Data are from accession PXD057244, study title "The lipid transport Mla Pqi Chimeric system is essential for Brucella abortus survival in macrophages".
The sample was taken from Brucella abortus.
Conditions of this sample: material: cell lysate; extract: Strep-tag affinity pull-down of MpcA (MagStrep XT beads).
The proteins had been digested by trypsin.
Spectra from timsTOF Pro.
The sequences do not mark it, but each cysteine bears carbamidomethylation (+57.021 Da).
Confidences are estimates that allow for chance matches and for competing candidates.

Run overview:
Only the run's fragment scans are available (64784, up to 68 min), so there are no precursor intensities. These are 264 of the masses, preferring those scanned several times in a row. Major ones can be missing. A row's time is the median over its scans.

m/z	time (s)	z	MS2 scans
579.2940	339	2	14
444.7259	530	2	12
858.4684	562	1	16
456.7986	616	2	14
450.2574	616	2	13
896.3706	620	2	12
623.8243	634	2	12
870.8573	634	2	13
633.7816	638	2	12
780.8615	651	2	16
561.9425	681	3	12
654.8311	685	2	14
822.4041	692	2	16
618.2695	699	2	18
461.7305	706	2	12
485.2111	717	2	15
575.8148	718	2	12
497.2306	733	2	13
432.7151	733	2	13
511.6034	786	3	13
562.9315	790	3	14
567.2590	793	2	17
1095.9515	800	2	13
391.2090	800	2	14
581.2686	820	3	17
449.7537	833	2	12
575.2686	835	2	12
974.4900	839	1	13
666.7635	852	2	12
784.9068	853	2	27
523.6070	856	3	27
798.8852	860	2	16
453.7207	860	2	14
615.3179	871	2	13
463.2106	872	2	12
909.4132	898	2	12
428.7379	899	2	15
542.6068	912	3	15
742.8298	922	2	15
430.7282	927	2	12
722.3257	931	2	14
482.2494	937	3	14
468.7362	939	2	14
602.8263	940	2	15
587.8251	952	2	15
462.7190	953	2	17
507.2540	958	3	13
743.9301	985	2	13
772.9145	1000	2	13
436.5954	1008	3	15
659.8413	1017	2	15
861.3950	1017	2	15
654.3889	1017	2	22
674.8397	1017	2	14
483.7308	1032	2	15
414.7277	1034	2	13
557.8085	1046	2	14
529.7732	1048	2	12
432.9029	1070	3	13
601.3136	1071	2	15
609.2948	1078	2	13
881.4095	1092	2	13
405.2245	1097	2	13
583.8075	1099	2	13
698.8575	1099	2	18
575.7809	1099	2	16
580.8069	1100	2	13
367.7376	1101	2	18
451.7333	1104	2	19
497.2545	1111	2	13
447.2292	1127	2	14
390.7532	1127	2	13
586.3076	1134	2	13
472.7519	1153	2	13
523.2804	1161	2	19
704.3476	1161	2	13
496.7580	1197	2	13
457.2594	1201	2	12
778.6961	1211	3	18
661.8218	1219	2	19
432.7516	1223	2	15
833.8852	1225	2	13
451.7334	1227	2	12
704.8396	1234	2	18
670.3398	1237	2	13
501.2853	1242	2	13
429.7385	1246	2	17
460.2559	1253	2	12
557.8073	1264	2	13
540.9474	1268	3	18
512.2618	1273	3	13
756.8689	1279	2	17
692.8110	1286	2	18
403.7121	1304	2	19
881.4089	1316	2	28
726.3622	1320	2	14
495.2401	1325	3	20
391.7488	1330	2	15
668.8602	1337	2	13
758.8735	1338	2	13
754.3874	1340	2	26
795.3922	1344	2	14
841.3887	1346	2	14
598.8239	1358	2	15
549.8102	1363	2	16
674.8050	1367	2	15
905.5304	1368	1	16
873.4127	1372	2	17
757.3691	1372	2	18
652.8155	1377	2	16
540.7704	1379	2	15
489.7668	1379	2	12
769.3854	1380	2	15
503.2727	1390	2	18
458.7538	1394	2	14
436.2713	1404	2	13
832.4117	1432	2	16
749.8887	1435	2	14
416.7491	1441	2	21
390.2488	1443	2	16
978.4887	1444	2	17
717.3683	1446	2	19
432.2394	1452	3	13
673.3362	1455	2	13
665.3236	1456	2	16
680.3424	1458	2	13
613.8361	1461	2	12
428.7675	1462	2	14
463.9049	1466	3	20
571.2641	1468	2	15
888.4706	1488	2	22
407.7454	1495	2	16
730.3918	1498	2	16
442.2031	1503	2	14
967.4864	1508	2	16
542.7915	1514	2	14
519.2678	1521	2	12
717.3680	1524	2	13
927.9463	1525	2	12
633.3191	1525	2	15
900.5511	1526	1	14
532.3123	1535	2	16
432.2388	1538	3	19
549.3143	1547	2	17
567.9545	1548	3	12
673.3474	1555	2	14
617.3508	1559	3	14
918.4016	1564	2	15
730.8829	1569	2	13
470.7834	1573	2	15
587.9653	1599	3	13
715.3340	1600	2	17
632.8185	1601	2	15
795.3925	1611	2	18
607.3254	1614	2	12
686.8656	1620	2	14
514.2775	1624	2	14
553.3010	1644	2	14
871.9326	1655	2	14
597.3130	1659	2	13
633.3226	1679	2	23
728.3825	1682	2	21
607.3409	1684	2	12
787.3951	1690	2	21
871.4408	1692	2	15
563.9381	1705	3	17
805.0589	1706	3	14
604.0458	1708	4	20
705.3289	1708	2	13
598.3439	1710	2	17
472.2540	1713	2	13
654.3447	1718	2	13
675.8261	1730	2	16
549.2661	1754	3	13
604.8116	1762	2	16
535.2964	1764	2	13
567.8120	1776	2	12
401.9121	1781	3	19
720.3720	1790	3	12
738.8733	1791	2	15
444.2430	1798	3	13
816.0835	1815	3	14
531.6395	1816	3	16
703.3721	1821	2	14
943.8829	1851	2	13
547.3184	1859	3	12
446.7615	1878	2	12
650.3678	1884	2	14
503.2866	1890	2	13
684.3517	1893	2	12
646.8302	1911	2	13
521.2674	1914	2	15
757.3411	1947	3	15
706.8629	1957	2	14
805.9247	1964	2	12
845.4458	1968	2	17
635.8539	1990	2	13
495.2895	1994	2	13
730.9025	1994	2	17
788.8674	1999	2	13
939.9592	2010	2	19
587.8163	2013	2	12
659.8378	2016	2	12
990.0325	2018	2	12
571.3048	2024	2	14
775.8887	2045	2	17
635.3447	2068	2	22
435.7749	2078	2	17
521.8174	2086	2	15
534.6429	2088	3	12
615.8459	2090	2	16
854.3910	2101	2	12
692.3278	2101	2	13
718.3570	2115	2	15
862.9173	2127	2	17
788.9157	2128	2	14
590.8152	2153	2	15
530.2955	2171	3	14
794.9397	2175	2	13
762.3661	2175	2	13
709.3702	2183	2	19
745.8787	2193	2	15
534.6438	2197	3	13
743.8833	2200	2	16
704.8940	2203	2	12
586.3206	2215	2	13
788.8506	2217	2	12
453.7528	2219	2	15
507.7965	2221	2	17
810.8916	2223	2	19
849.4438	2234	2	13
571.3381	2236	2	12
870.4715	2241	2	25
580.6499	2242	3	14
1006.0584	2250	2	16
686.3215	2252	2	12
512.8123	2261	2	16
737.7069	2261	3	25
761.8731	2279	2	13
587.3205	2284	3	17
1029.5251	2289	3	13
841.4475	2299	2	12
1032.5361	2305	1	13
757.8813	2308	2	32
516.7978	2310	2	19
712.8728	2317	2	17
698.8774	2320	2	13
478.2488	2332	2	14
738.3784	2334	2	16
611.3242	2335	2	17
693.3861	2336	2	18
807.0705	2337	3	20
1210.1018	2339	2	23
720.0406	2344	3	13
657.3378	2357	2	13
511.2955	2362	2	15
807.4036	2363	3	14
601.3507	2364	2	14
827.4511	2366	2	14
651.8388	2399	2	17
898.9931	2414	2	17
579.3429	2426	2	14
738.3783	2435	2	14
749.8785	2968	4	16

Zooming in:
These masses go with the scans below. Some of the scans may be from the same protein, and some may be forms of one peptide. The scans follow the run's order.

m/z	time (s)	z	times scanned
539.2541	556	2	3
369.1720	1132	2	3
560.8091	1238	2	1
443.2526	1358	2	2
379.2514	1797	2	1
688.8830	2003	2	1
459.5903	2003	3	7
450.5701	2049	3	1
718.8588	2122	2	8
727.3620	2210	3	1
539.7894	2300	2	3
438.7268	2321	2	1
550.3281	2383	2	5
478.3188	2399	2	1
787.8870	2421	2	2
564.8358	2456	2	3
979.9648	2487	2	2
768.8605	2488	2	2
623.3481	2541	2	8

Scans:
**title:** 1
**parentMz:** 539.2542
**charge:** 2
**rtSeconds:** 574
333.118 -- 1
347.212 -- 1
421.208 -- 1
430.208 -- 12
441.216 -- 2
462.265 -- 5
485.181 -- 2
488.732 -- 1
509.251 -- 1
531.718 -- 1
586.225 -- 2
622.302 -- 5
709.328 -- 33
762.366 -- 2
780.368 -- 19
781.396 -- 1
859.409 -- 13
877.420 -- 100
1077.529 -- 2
Top candidate: no reliable match

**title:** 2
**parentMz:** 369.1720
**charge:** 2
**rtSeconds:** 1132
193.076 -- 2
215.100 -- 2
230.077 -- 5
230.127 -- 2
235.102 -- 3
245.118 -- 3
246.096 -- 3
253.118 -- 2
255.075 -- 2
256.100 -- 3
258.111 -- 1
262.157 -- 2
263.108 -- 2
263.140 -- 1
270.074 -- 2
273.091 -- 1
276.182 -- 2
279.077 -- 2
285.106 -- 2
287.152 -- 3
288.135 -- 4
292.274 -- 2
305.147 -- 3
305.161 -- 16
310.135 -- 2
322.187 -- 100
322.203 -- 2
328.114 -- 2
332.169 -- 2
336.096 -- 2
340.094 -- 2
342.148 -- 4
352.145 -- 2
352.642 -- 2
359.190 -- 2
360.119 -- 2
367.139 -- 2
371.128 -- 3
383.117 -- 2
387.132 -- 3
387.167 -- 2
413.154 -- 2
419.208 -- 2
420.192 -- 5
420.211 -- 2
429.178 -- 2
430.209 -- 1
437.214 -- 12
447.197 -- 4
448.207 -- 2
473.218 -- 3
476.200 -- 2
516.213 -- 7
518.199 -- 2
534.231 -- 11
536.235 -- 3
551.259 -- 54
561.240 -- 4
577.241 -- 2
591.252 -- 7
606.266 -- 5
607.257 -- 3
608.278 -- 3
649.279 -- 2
Top candidate: no confident match

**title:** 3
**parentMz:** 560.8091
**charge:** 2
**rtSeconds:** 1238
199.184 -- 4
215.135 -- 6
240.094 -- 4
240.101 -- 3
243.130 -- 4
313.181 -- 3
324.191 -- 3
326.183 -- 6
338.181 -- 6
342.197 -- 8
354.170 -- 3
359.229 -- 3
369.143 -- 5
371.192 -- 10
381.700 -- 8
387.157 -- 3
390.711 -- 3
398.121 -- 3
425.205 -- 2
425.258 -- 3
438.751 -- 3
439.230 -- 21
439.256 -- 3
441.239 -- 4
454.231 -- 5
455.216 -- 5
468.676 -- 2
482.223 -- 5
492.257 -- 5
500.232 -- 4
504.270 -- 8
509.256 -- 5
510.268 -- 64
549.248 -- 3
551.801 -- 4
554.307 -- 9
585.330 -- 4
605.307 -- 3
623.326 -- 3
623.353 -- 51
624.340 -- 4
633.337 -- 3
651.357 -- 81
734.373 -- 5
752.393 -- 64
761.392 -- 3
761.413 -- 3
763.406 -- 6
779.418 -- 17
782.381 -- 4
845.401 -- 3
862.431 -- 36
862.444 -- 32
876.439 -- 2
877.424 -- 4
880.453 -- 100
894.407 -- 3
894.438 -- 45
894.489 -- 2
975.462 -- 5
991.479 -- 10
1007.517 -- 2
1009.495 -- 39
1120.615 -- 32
Top candidate: LLDQPELHR - very strong
What each peak is: 425.258 is y(3) | 554.307 is y(4) | 651.357 is y(5) | 326.183 is y(5)++ | 779.418 is y(6) | 894.438 is y(7) | 1007.517 is y(8) | 504.270 is y(8)++ | 342.197 is b(3) | 633.337 is y(5)-H2O | 761.413 is y(6)-H2O | 381.700 is y(6)-NH3++ | 876.439 is y(7)-H2O | 877.424 is y(7)-NH3 | 324.191 is b(3)-H2O | 199.184 is a(2) | 551.801 is prec-H2O++ | 1120.615 is prec | 454.231 is internal-LDQP
Probably mixed in: LEQEIATYR (2+, m/z 561.79): 338.181 is y(2) | 371.192 is b(3) | 439.230 is y(3) | 500.232 is b(4) | 510.268 is y(4) | 623.353 is y(5) | 752.393 is y(6) | 880.453 is y(7) | 1009.495 is y(8)

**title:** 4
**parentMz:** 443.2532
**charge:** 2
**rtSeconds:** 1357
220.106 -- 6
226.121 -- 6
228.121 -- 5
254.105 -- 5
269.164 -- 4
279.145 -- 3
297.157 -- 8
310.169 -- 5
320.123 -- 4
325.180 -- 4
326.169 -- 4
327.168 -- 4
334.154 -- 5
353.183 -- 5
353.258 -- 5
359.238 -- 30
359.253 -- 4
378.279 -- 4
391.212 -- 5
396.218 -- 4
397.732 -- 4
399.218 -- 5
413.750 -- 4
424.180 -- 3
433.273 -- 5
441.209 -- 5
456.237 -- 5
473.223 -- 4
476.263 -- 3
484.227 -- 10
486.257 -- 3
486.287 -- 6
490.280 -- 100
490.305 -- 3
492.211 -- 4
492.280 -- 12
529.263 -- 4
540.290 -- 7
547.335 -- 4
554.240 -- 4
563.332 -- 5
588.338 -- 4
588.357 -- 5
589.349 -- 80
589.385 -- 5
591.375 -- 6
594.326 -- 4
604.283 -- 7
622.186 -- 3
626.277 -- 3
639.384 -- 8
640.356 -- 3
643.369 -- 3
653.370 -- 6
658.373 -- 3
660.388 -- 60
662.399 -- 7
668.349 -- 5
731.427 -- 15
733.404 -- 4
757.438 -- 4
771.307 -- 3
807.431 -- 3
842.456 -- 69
Top candidate: GPAALEISK - strong
What each peak is: 476.263 is y(4) | 589.349 is y(5) | 660.388 is y(6) | 731.427 is y(7) | 226.121 is b(3) | 297.157 is b(4) | 643.369 is y(6)-NH3 | 279.145 is b(4)-H2O

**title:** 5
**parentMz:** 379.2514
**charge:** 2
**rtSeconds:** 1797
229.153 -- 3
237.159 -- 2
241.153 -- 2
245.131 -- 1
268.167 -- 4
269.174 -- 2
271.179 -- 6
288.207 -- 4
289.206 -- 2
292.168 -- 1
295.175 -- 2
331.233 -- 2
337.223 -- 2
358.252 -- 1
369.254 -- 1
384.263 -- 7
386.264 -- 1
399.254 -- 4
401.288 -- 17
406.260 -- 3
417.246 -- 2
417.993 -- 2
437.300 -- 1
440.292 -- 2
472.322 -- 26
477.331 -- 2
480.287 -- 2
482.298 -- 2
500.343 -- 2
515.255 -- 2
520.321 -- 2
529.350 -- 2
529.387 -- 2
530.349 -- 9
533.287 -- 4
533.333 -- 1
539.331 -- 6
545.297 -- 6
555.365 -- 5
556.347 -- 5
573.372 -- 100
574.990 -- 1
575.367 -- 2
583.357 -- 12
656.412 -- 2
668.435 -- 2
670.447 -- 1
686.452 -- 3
Top candidate: ALTALIR - very strong
What each peak is: 288.207 is y(2) | 401.288 is y(3) | 472.322 is y(4) | 573.372 is y(5) | 686.452 is y(6) | 271.179 is y(2)-NH3 | 384.263 is y(3)-NH3 | 555.365 is y(5)-H2O | 556.347 is y(5)-NH3 | 668.435 is y(6)-H2O | 268.167 is b(3)-H2O

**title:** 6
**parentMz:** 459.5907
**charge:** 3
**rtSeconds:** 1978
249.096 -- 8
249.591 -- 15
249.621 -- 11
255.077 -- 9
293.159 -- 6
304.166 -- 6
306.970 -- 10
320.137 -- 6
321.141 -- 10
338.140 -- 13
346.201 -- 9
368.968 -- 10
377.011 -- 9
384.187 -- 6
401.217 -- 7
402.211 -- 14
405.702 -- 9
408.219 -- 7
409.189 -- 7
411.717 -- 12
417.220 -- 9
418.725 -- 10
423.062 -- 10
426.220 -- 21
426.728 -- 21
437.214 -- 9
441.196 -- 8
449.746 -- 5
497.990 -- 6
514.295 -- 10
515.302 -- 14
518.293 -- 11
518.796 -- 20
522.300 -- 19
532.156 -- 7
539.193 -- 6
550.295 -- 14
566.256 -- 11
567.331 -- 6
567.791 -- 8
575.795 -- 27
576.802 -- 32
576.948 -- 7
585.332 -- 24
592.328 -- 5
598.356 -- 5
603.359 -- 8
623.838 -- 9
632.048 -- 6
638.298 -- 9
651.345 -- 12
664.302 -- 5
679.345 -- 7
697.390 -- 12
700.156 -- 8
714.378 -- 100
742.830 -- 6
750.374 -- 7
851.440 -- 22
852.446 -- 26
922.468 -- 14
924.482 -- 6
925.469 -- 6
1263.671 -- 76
Top candidate: ILDLAHEALPER - very strong
What each peak is: 304.166 is y(2) | 401.217 is y(3) | 514.295 is y(4) | 585.332 is y(5) | 714.378 is y(6) | 851.440 is y(7) | 426.220 is y(7)++ | 922.468 is y(8) | 518.293 is y(9)++ | 575.795 is y(10)++ | 1263.671 is y(11) | 384.187 is y(3)-NH3 | 567.331 is y(5)-H2O | 417.220 is y(7)-H2O++ | 437.214 is internal-DLAH

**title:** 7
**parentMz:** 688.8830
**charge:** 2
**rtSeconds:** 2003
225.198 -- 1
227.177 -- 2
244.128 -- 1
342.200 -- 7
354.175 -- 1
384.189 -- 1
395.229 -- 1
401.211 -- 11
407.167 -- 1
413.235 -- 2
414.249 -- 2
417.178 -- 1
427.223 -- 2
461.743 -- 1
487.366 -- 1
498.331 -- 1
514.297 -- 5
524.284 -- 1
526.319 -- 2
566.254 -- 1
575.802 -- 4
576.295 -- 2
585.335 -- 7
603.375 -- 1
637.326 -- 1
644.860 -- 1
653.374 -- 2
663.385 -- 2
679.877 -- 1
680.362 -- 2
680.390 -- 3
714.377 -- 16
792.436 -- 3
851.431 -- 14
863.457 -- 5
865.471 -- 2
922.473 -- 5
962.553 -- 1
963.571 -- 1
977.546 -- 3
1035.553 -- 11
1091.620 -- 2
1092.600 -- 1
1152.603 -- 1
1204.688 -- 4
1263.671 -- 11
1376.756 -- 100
Same neutral mass as scan 6, in a different charge state and at about the same time. The peaks in common include that scan's y(3), y(4), y(5), y(6), y(7), y(8), y(10)++ and y(11).
Top candidate: ILDLAHEALPER - very strong
What each peak is: 401.211 is y(3) | 514.297 is y(4) | 585.335 is y(5) | 714.377 is y(6) | 851.431 is y(7) | 922.473 is y(8) | 461.743 is y(8)++ | 1035.553 is y(9) | 575.802 is y(10)++ | 1263.671 is y(11) | 227.177 is b(2) | 342.200 is b(3) | 526.319 is b(5) | 663.385 is b(6) | 792.436 is b(7) | 863.457 is b(8) | 384.189 is y(3)-NH3 | 498.331 is a(5) | 679.877 is prec-H2O++ | 680.362 is prec-NH3++ | 1376.756 is prec

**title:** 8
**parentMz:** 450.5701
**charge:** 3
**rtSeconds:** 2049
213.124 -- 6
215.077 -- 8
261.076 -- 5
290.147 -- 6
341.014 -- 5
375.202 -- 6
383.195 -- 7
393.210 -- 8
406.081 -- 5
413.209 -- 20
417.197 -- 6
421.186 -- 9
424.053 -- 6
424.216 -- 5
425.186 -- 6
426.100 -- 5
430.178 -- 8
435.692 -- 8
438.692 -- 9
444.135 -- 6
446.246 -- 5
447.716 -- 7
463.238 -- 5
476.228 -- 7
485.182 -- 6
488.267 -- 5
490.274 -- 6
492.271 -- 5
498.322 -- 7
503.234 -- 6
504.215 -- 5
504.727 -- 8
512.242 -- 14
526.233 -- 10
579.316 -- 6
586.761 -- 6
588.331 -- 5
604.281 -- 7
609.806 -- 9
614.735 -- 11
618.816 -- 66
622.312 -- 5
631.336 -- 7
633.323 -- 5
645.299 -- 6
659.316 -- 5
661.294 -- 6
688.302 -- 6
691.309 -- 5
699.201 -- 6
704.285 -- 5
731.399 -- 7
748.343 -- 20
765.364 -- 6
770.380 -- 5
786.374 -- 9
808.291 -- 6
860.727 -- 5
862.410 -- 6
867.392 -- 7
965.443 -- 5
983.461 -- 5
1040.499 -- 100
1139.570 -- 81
Top candidate: LPVFQGFDRDR - very strong
What each peak is: 290.147 is y(2) | 446.246 is y(3) | 765.364 is y(6) | 383.195 is y(6)++ | 1040.499 is y(8) | 1139.570 is y(9) | 618.816 is y(10)++ | 691.309 is y(5)-NH3 | 748.343 is y(6)-NH3 | 512.242 is y(8)-NH3++ | 609.806 is y(10)-H2O++ | 375.202 is internal-VFQ | 476.228 is internal-GFDR

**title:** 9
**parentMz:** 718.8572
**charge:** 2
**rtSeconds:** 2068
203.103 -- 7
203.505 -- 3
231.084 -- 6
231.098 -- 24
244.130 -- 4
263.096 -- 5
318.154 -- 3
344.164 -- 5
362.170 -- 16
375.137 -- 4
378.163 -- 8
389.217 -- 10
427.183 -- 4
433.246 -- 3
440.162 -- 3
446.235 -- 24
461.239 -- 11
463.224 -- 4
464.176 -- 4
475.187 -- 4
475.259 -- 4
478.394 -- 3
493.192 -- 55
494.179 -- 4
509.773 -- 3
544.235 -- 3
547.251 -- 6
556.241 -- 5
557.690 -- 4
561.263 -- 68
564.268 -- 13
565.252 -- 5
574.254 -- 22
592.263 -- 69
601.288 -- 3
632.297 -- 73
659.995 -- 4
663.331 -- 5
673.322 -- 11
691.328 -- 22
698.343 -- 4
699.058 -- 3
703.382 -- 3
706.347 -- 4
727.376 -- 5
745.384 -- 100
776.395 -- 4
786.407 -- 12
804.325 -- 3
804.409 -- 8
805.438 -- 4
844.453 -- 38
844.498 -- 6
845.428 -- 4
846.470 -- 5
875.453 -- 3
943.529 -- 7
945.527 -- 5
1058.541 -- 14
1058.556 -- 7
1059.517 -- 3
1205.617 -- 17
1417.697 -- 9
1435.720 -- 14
Top candidate: not identified
A peptide near this m/z would explain some peaks: TEFDVVLADGGANK (2+, m/z 718.35): 231.098 is b(2) | 378.163 is b(3) | 389.217 is y(4) | 446.235 is y(5) | 493.192 is b(4) | 561.263 is y(6) | 592.263 is b(5) | 632.297 is y(7) | 691.328 is b(6) | 745.384 is y(8) | 804.409 is b(7) | 844.453 is y(9) | 875.453 is b(8) | 1058.541 is y(11) | 1205.617 is y(12)

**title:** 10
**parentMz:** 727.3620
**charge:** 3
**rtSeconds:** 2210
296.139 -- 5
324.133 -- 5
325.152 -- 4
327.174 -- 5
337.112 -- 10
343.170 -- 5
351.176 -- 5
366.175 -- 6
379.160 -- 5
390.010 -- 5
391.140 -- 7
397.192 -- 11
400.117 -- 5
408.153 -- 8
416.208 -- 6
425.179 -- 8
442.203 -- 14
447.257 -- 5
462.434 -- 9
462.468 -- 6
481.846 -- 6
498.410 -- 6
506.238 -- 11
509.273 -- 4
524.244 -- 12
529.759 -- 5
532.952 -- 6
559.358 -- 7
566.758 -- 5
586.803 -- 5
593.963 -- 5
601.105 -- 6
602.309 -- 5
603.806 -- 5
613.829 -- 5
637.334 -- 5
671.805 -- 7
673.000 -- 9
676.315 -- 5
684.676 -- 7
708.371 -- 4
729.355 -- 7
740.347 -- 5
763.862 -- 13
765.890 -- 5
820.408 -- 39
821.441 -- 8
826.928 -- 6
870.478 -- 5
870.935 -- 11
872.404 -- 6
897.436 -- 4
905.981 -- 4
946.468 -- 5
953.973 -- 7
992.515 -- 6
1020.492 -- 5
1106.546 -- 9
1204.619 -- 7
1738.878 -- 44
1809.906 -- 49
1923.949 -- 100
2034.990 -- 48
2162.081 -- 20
Top candidate: GAQNAVIAHDPNGNFDLDALK - strong
What each peak is: 821.441 is y(7) | 992.515 is y(9) | 1106.546 is y(10) | 602.309 is y(11)++ | 763.862 is y(14)++ | 820.408 is y(15)++ | 1738.878 is y(16) | 1809.906 is y(17) | 1923.949 is y(18) | 684.676 is y(19)+++ | 442.203 is b(5) | 953.973 is y(18)-NH3++ | 2034.990 is y(19)-NH3 | 425.179 is b(5)-NH3 | 524.244 is b(6)-NH3 | 637.334 is b(7)-NH3 | 708.371 is b(8)-NH3 | 671.805 is b(14)-NH3++

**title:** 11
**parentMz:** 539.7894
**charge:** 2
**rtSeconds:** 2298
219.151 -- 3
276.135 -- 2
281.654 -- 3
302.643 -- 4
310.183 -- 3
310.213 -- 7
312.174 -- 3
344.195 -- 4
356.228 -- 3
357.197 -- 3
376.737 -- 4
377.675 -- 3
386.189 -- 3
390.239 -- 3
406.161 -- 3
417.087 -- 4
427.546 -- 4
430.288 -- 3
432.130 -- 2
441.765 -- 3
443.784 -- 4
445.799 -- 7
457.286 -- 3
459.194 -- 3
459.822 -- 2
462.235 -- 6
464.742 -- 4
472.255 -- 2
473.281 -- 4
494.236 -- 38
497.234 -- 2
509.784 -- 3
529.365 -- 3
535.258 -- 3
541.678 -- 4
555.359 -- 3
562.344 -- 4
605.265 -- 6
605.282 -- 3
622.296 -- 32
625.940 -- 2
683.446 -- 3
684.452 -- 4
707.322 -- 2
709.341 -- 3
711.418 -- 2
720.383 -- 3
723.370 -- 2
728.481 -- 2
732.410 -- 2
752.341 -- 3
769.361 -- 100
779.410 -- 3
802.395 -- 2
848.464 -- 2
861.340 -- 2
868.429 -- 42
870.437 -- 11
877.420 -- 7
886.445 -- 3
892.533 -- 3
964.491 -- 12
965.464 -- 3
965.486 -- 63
Relative to scan 8, this peptide measures about 271.12 Da lighter. Shifted by that mass: that scan's y(6) to 494.236 (y(4) here), y(8) to 769.361 (y(6) here), y(9) to 868.429 (y(7) here).
Top candidate: LPVFQGFDR - very strong
What each peak is: 494.236 is y(4) | 622.296 is y(5) | 769.361 is y(6) | 868.429 is y(7) | 965.486 is y(8) | 310.213 is b(3) | 457.286 is b(4) | 605.265 is y(5)-NH3 | 302.643 is y(5)-H2O++ | 752.341 is y(6)-NH3 | 886.445 is b(8)-H2O | 276.135 is internal-FQ | 344.195 is internal-PVF | 472.255 is internal-PVFQ

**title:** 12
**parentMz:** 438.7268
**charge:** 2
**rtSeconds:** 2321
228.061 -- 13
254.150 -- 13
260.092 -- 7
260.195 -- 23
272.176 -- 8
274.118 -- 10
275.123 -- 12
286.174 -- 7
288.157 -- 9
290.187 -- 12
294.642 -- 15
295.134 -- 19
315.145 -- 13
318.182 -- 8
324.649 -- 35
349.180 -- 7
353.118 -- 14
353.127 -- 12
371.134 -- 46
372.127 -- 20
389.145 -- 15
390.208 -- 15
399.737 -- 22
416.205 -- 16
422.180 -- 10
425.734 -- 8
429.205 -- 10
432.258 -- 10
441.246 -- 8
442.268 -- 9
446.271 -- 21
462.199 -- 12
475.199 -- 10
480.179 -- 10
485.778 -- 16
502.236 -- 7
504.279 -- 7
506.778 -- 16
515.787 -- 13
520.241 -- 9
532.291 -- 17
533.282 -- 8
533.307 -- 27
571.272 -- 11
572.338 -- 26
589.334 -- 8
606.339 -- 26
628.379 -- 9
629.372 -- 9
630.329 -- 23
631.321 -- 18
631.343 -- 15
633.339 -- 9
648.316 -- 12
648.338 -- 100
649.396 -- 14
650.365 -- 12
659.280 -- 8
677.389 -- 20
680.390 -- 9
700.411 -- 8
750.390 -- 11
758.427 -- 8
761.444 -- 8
Top candidate: DLDSWLK - strong
What each peak is: 260.195 is y(2) | 446.271 is y(3) | 533.307 is y(4) | 648.338 is y(5) | 630.329 is y(5)-H2O | 631.321 is y(5)-NH3 | 371.134 is internal-DSW-H2O | 389.145 is internal-DSW

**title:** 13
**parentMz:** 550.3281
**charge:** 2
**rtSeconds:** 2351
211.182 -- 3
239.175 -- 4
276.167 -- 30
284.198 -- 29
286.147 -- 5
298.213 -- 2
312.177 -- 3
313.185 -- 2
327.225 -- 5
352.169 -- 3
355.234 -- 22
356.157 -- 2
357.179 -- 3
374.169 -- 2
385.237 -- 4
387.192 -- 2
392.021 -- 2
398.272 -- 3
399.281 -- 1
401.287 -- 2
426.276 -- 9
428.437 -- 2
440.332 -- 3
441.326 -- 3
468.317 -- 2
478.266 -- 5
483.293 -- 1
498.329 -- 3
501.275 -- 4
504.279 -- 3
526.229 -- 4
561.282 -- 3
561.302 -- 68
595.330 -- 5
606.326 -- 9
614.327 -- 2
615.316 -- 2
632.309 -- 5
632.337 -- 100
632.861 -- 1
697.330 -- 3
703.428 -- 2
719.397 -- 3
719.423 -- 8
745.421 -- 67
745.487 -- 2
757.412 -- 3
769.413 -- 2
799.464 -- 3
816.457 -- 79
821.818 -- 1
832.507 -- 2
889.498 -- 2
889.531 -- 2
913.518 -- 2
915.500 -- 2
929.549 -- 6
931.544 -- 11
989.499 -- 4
Top candidate: GIIALAGIDTR - very strong
What each peak is: 276.167 is y(2) | 504.279 is y(4) | 561.302 is y(5) | 632.337 is y(6) | 745.421 is y(7) | 816.457 is y(8) | 929.549 is y(9) | 284.198 is b(3) | 355.234 is b(4) | 468.317 is b(5) | 374.169 is y(3)-NH3 | 614.327 is y(6)-H2O | 615.316 is y(6)-NH3 | 298.213 is internal-IIA | 313.185 is internal-ALAG | 357.179 is internal-AGID

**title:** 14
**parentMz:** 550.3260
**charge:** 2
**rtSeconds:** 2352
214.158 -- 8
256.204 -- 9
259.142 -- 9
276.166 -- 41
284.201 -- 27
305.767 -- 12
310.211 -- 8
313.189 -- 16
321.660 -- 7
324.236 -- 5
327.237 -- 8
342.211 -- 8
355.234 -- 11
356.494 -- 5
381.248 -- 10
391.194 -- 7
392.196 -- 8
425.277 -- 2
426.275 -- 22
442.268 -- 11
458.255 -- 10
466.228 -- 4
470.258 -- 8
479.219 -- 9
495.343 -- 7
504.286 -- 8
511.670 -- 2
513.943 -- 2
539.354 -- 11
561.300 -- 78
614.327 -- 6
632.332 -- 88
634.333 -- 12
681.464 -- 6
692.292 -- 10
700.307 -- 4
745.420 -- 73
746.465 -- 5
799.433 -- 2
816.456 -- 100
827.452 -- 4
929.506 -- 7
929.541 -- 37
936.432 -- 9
Same precursor as scan 13 and at about the same time. Shared peaks include scan 13's b(4), y(2), y(5), y(6), y(7), y(8) and y(9).
Top candidate: GIIALAGIDTR - very strong
What each peak is: 276.166 is y(2) | 391.194 is y(3) | 561.300 is y(5) | 632.332 is y(6) | 745.420 is y(7) | 816.456 is y(8) | 929.541 is y(9) | 355.234 is b(4) | 539.354 is b(6) | 259.142 is y(2)-NH3 | 614.327 is y(6)-H2O | 799.433 is y(8)-NH3 | 256.204 is a(3) | 327.237 is a(4) | 313.189 is internal-ALAG

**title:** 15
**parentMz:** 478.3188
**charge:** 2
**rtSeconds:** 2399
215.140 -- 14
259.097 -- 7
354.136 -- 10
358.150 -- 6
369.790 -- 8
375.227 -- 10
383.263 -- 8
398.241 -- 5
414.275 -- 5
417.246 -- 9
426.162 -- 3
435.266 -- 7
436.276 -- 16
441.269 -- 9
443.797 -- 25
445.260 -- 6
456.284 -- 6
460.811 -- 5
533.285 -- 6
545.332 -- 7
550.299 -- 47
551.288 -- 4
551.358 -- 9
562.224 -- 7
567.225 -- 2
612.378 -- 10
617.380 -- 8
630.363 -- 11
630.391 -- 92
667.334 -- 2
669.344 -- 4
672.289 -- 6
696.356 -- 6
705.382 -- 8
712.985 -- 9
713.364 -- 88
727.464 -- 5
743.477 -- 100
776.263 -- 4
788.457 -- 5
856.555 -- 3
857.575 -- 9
Top candidate: VLLGVVSLR - very strong
What each peak is: 630.391 is y(6) | 743.477 is y(7) | 856.555 is y(8) | 383.263 is b(4) | 456.284 is y(4)-H2O | 612.378 is y(6)-H2O

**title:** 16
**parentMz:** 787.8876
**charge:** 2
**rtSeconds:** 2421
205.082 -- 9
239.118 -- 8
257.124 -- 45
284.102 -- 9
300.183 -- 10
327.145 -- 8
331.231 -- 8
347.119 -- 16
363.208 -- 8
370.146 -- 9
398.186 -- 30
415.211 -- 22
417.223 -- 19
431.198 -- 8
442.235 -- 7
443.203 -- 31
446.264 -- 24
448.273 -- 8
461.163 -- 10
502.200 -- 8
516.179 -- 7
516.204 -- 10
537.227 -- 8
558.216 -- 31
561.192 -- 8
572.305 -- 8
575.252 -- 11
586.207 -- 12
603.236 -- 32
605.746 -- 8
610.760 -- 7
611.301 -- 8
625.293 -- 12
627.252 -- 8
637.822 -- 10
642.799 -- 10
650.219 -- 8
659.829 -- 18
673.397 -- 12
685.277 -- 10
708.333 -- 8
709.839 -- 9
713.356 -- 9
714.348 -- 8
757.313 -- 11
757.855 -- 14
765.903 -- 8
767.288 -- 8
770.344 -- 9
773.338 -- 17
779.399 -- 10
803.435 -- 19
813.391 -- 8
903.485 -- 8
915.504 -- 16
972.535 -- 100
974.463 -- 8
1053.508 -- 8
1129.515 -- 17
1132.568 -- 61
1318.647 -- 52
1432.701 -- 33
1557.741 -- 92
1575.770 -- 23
Top candidate: AANWCGLENLDLAK - very strong
What each peak is: 331.231 is y(3) | 446.264 is y(4) | 673.397 is y(6) | 915.504 is y(8) | 972.535 is y(9) | 1132.568 is y(10) | 1318.647 is y(11) | 659.829 is y(11)++ | 1432.701 is y(12) | 257.124 is b(3) | 443.203 is b(4) | 603.236 is b(5) | 773.338 is b(7) | 1129.515 is b(10) | 708.333 is y(12)-NH3++ | 239.118 is b(3)-H2O | 586.207 is b(5)-NH3 | 415.211 is a(4) | 347.119 is internal-WC | 461.163 is internal-NWC

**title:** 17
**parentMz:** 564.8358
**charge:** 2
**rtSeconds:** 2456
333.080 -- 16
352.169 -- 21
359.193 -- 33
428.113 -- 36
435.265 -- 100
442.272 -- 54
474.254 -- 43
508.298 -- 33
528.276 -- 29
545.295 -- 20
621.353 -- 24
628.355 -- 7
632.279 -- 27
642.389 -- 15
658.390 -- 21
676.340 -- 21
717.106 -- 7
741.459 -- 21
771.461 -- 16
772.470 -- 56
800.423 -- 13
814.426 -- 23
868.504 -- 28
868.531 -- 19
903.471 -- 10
Top candidate: LFPILAPETK - very strong
What each peak is: 474.254 is y(4) | 545.295 is y(5) | 658.390 is y(6) | 771.461 is y(7) | 868.504 is y(8) | 508.298 is y(9)++ | 359.193 is y(3)-H2O | 528.276 is y(5)-NH3

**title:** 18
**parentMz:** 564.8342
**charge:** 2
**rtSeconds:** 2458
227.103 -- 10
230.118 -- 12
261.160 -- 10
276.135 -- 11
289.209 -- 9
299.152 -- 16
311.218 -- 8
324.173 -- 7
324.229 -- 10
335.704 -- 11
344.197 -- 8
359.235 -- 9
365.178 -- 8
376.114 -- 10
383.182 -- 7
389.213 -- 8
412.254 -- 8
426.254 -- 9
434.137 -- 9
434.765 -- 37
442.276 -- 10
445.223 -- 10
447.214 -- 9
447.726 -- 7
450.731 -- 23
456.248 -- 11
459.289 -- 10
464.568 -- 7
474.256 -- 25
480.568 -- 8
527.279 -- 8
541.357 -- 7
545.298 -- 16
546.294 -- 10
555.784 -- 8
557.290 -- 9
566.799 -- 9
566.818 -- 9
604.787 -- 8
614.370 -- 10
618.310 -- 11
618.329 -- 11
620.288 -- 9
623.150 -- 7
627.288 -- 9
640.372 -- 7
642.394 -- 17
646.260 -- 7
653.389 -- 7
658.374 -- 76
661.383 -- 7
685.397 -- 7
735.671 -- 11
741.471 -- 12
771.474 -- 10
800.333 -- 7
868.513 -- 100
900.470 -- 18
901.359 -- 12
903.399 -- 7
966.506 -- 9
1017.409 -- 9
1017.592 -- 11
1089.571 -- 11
The same precursor as scan 17 and at about the same time. The peaks in common include that scan's y(4), y(5), y(6), y(7) and y(8).
Top candidate: LFPILAPETK - very strong
What each peak is: 474.256 is y(4) | 545.298 is y(5) | 658.374 is y(6) | 771.474 is y(7) | 868.513 is y(8) | 434.765 is y(8)++ | 261.160 is b(2) | 456.248 is y(4)-H2O | 527.279 is y(5)-H2O | 640.372 is y(6)-H2O | 426.254 is y(8)-NH3++ | 324.229 is internal-PIL

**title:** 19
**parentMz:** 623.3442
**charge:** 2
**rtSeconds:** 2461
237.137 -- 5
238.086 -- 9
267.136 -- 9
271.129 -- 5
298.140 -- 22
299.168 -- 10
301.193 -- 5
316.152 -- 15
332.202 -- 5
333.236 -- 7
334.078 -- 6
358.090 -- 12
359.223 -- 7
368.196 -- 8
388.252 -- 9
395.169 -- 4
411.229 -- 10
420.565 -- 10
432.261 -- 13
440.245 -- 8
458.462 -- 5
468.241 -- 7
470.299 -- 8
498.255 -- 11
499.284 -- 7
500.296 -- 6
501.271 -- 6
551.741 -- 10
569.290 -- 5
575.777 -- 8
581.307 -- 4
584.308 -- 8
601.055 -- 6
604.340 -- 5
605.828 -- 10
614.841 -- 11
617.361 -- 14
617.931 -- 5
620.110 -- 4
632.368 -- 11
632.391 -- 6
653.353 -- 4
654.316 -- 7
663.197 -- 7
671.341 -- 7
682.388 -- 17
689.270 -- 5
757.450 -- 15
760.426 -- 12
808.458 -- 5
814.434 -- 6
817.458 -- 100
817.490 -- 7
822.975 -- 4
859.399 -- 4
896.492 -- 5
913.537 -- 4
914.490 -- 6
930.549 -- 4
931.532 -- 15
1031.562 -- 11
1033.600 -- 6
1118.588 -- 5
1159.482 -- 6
Top candidate: DVTIGQSLVWK - very strong
What each peak is: 432.261 is y(3) | 632.368 is y(5) | 760.426 is y(6) | 817.458 is y(7) | 930.549 is y(8) | 316.152 is b(3) | 814.434 is b(8) | 298.140 is b(3)-H2O | 411.229 is b(4)-H2O | 468.241 is b(5)-H2O | 614.841 is prec-NH3++

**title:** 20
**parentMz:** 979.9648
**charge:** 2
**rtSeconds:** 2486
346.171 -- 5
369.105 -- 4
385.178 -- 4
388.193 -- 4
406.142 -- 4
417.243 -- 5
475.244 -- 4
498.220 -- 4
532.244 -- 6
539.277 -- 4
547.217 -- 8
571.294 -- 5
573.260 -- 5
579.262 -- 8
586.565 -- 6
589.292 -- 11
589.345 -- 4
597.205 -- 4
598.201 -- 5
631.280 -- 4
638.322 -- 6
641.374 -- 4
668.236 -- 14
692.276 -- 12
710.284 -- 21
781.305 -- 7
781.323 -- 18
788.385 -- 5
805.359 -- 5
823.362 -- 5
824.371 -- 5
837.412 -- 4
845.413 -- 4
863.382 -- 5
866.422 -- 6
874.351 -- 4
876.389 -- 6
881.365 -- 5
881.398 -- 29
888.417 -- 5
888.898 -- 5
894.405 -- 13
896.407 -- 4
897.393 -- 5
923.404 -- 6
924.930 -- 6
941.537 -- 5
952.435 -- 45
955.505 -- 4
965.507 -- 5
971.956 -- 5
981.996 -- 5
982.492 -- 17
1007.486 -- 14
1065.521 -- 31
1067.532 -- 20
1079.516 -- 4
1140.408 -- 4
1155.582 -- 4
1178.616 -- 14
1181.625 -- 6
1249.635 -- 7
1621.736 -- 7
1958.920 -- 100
Top candidate: LASDCYALLAYEDGLER - very strong
What each peak is: 417.243 is y(3) | 589.292 is y(5) | 881.398 is y(7) | 952.435 is y(8) | 1065.521 is y(9) | 1178.616 is y(10) | 1249.635 is y(11) | 923.404 is y(16)++ | 547.217 is b(5) | 710.284 is b(6) | 781.323 is b(7) | 894.405 is b(8) | 1007.486 is b(9) | 571.294 is y(5)-H2O | 863.382 is y(7)-H2O | 692.276 is b(6)-H2O | 876.389 is b(8)-H2O | 1958.920 is prec

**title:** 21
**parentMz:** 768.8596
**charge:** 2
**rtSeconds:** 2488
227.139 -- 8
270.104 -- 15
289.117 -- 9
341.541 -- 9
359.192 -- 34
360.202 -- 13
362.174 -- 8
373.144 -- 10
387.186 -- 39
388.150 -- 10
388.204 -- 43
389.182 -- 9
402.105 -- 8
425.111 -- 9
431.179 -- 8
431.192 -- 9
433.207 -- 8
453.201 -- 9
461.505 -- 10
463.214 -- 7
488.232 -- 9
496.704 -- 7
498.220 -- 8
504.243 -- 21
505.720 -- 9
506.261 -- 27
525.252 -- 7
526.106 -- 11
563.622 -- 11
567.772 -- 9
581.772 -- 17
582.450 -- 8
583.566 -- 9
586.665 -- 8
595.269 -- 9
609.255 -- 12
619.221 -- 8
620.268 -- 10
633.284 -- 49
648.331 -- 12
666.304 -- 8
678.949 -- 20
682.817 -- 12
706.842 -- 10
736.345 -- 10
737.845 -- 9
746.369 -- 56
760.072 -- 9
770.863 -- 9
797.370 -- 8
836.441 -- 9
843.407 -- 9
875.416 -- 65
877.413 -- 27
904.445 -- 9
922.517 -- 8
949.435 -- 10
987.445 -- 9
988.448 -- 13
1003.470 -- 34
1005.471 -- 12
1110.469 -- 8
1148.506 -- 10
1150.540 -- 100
Top candidate: ATDVFQELEDVDR - very strong
What each peak is: 504.243 is y(4) | 633.284 is y(5) | 746.369 is y(6) | 875.416 is y(7) | 1003.470 is y(8) | 1150.540 is y(9) | 682.817 is y(11)++ | 387.186 is b(4) | 904.445 is b(8) | 1148.506 is b(10) | 270.104 is b(3)-H2O | 359.192 is a(4) | 362.174 is internal-DVF

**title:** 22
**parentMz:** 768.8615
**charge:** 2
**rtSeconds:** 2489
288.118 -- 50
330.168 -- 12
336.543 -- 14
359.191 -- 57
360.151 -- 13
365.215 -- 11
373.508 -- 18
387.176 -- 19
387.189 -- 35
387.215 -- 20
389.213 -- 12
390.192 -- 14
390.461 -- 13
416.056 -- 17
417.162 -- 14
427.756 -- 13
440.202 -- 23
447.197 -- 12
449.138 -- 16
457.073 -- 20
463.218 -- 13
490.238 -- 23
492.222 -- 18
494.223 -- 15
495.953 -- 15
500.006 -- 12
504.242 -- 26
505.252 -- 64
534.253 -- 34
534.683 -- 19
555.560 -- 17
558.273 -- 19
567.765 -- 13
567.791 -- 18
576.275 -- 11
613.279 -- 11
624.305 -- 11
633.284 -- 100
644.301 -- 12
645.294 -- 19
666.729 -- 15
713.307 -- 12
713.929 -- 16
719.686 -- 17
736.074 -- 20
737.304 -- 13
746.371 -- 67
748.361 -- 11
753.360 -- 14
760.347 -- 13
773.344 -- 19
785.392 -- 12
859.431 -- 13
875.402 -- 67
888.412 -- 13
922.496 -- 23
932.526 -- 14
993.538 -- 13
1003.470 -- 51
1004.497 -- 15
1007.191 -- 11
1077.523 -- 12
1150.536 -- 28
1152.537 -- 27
The same precursor as scan 21 and at about the same time. The peaks in common include scan 21's b(4), y(4), y(5), y(6), y(7), y(8) and y(9).
Top candidate: ATDVFQELEDVDR - very strong
What each peak is: 389.213 is y(3) | 504.242 is y(4) | 633.284 is y(5) | 746.371 is y(6) | 875.402 is y(7) | 1003.470 is y(8) | 1150.536 is y(9) | 288.118 is b(3) | 387.189 is b(4) | 534.253 is b(5) | 644.301 is b(6)-H2O | 645.294 is b(6)-NH3 | 773.344 is b(7)-H2O | 359.191 is a(4) | 760.347 is prec-NH3++ | 463.218 is internal-TDVF

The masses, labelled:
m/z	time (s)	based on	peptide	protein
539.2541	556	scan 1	unknown	-
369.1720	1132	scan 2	unknown	-
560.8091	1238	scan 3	LLDQPELHR	mgtE
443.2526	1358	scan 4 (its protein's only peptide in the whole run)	GPAALEISK	Enoyl-CoA hydratase/isomerase family protein (Q57AL1) (rests on one peptide)
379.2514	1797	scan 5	ALTALIR	carA
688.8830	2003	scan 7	ILDLAHEALPER	Cytoplasmic protein (Q578R7)
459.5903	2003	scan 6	ILDLAHEALPER	Cytoplasmic protein (Q578R7)
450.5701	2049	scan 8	LPVFQGFDRDR	Cytoplasmic protein (Q578R7)
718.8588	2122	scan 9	unknown	-
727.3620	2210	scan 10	GAQNAVIAHDPNGNFDLDALK	carA
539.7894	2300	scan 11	LPVFQGFDR	Cytoplasmic protein (Q578R7)
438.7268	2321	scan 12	DLDSWLK	carA
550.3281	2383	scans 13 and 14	GIIALAGIDTR	carA
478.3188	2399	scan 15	VLLGVVSLR	mgtE
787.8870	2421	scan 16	AANWCGLENLDLAK	carA
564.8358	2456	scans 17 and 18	LFPILAPETK	mgtE
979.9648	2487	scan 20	LASDCYALLAYEDGLER	Cytoplasmic protein (Q578R7)
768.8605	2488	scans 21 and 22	ATDVFQELEDVDR	mgtE
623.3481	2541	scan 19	DVTIGQSLVWK	carA

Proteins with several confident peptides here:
- Scans 3, 15, 17, 18, 21 and 22: 4 peptides of Magnesium transporter MgtE (mgtE, Q578Z7). These scans cover residues 64-72, 97-109, 112-121 and 181-189 of its 465 residues.
- Scans 5, 10, 12, 13, 14, 16 and 19: 6 peptides of Carbamoyl phosphate synthase small chain (carA, Q57C28). These scans cover residues 114-120, 123-140, 143-163 and 166-190 of its 407 residues.
- Scans 6, 7, 8, 11 and 20: 4 peptides of Cytoplasmic protein (BruAb2_0443, Q578R7). These scans cover residues 39-49 and 53-81 of its 136 residues.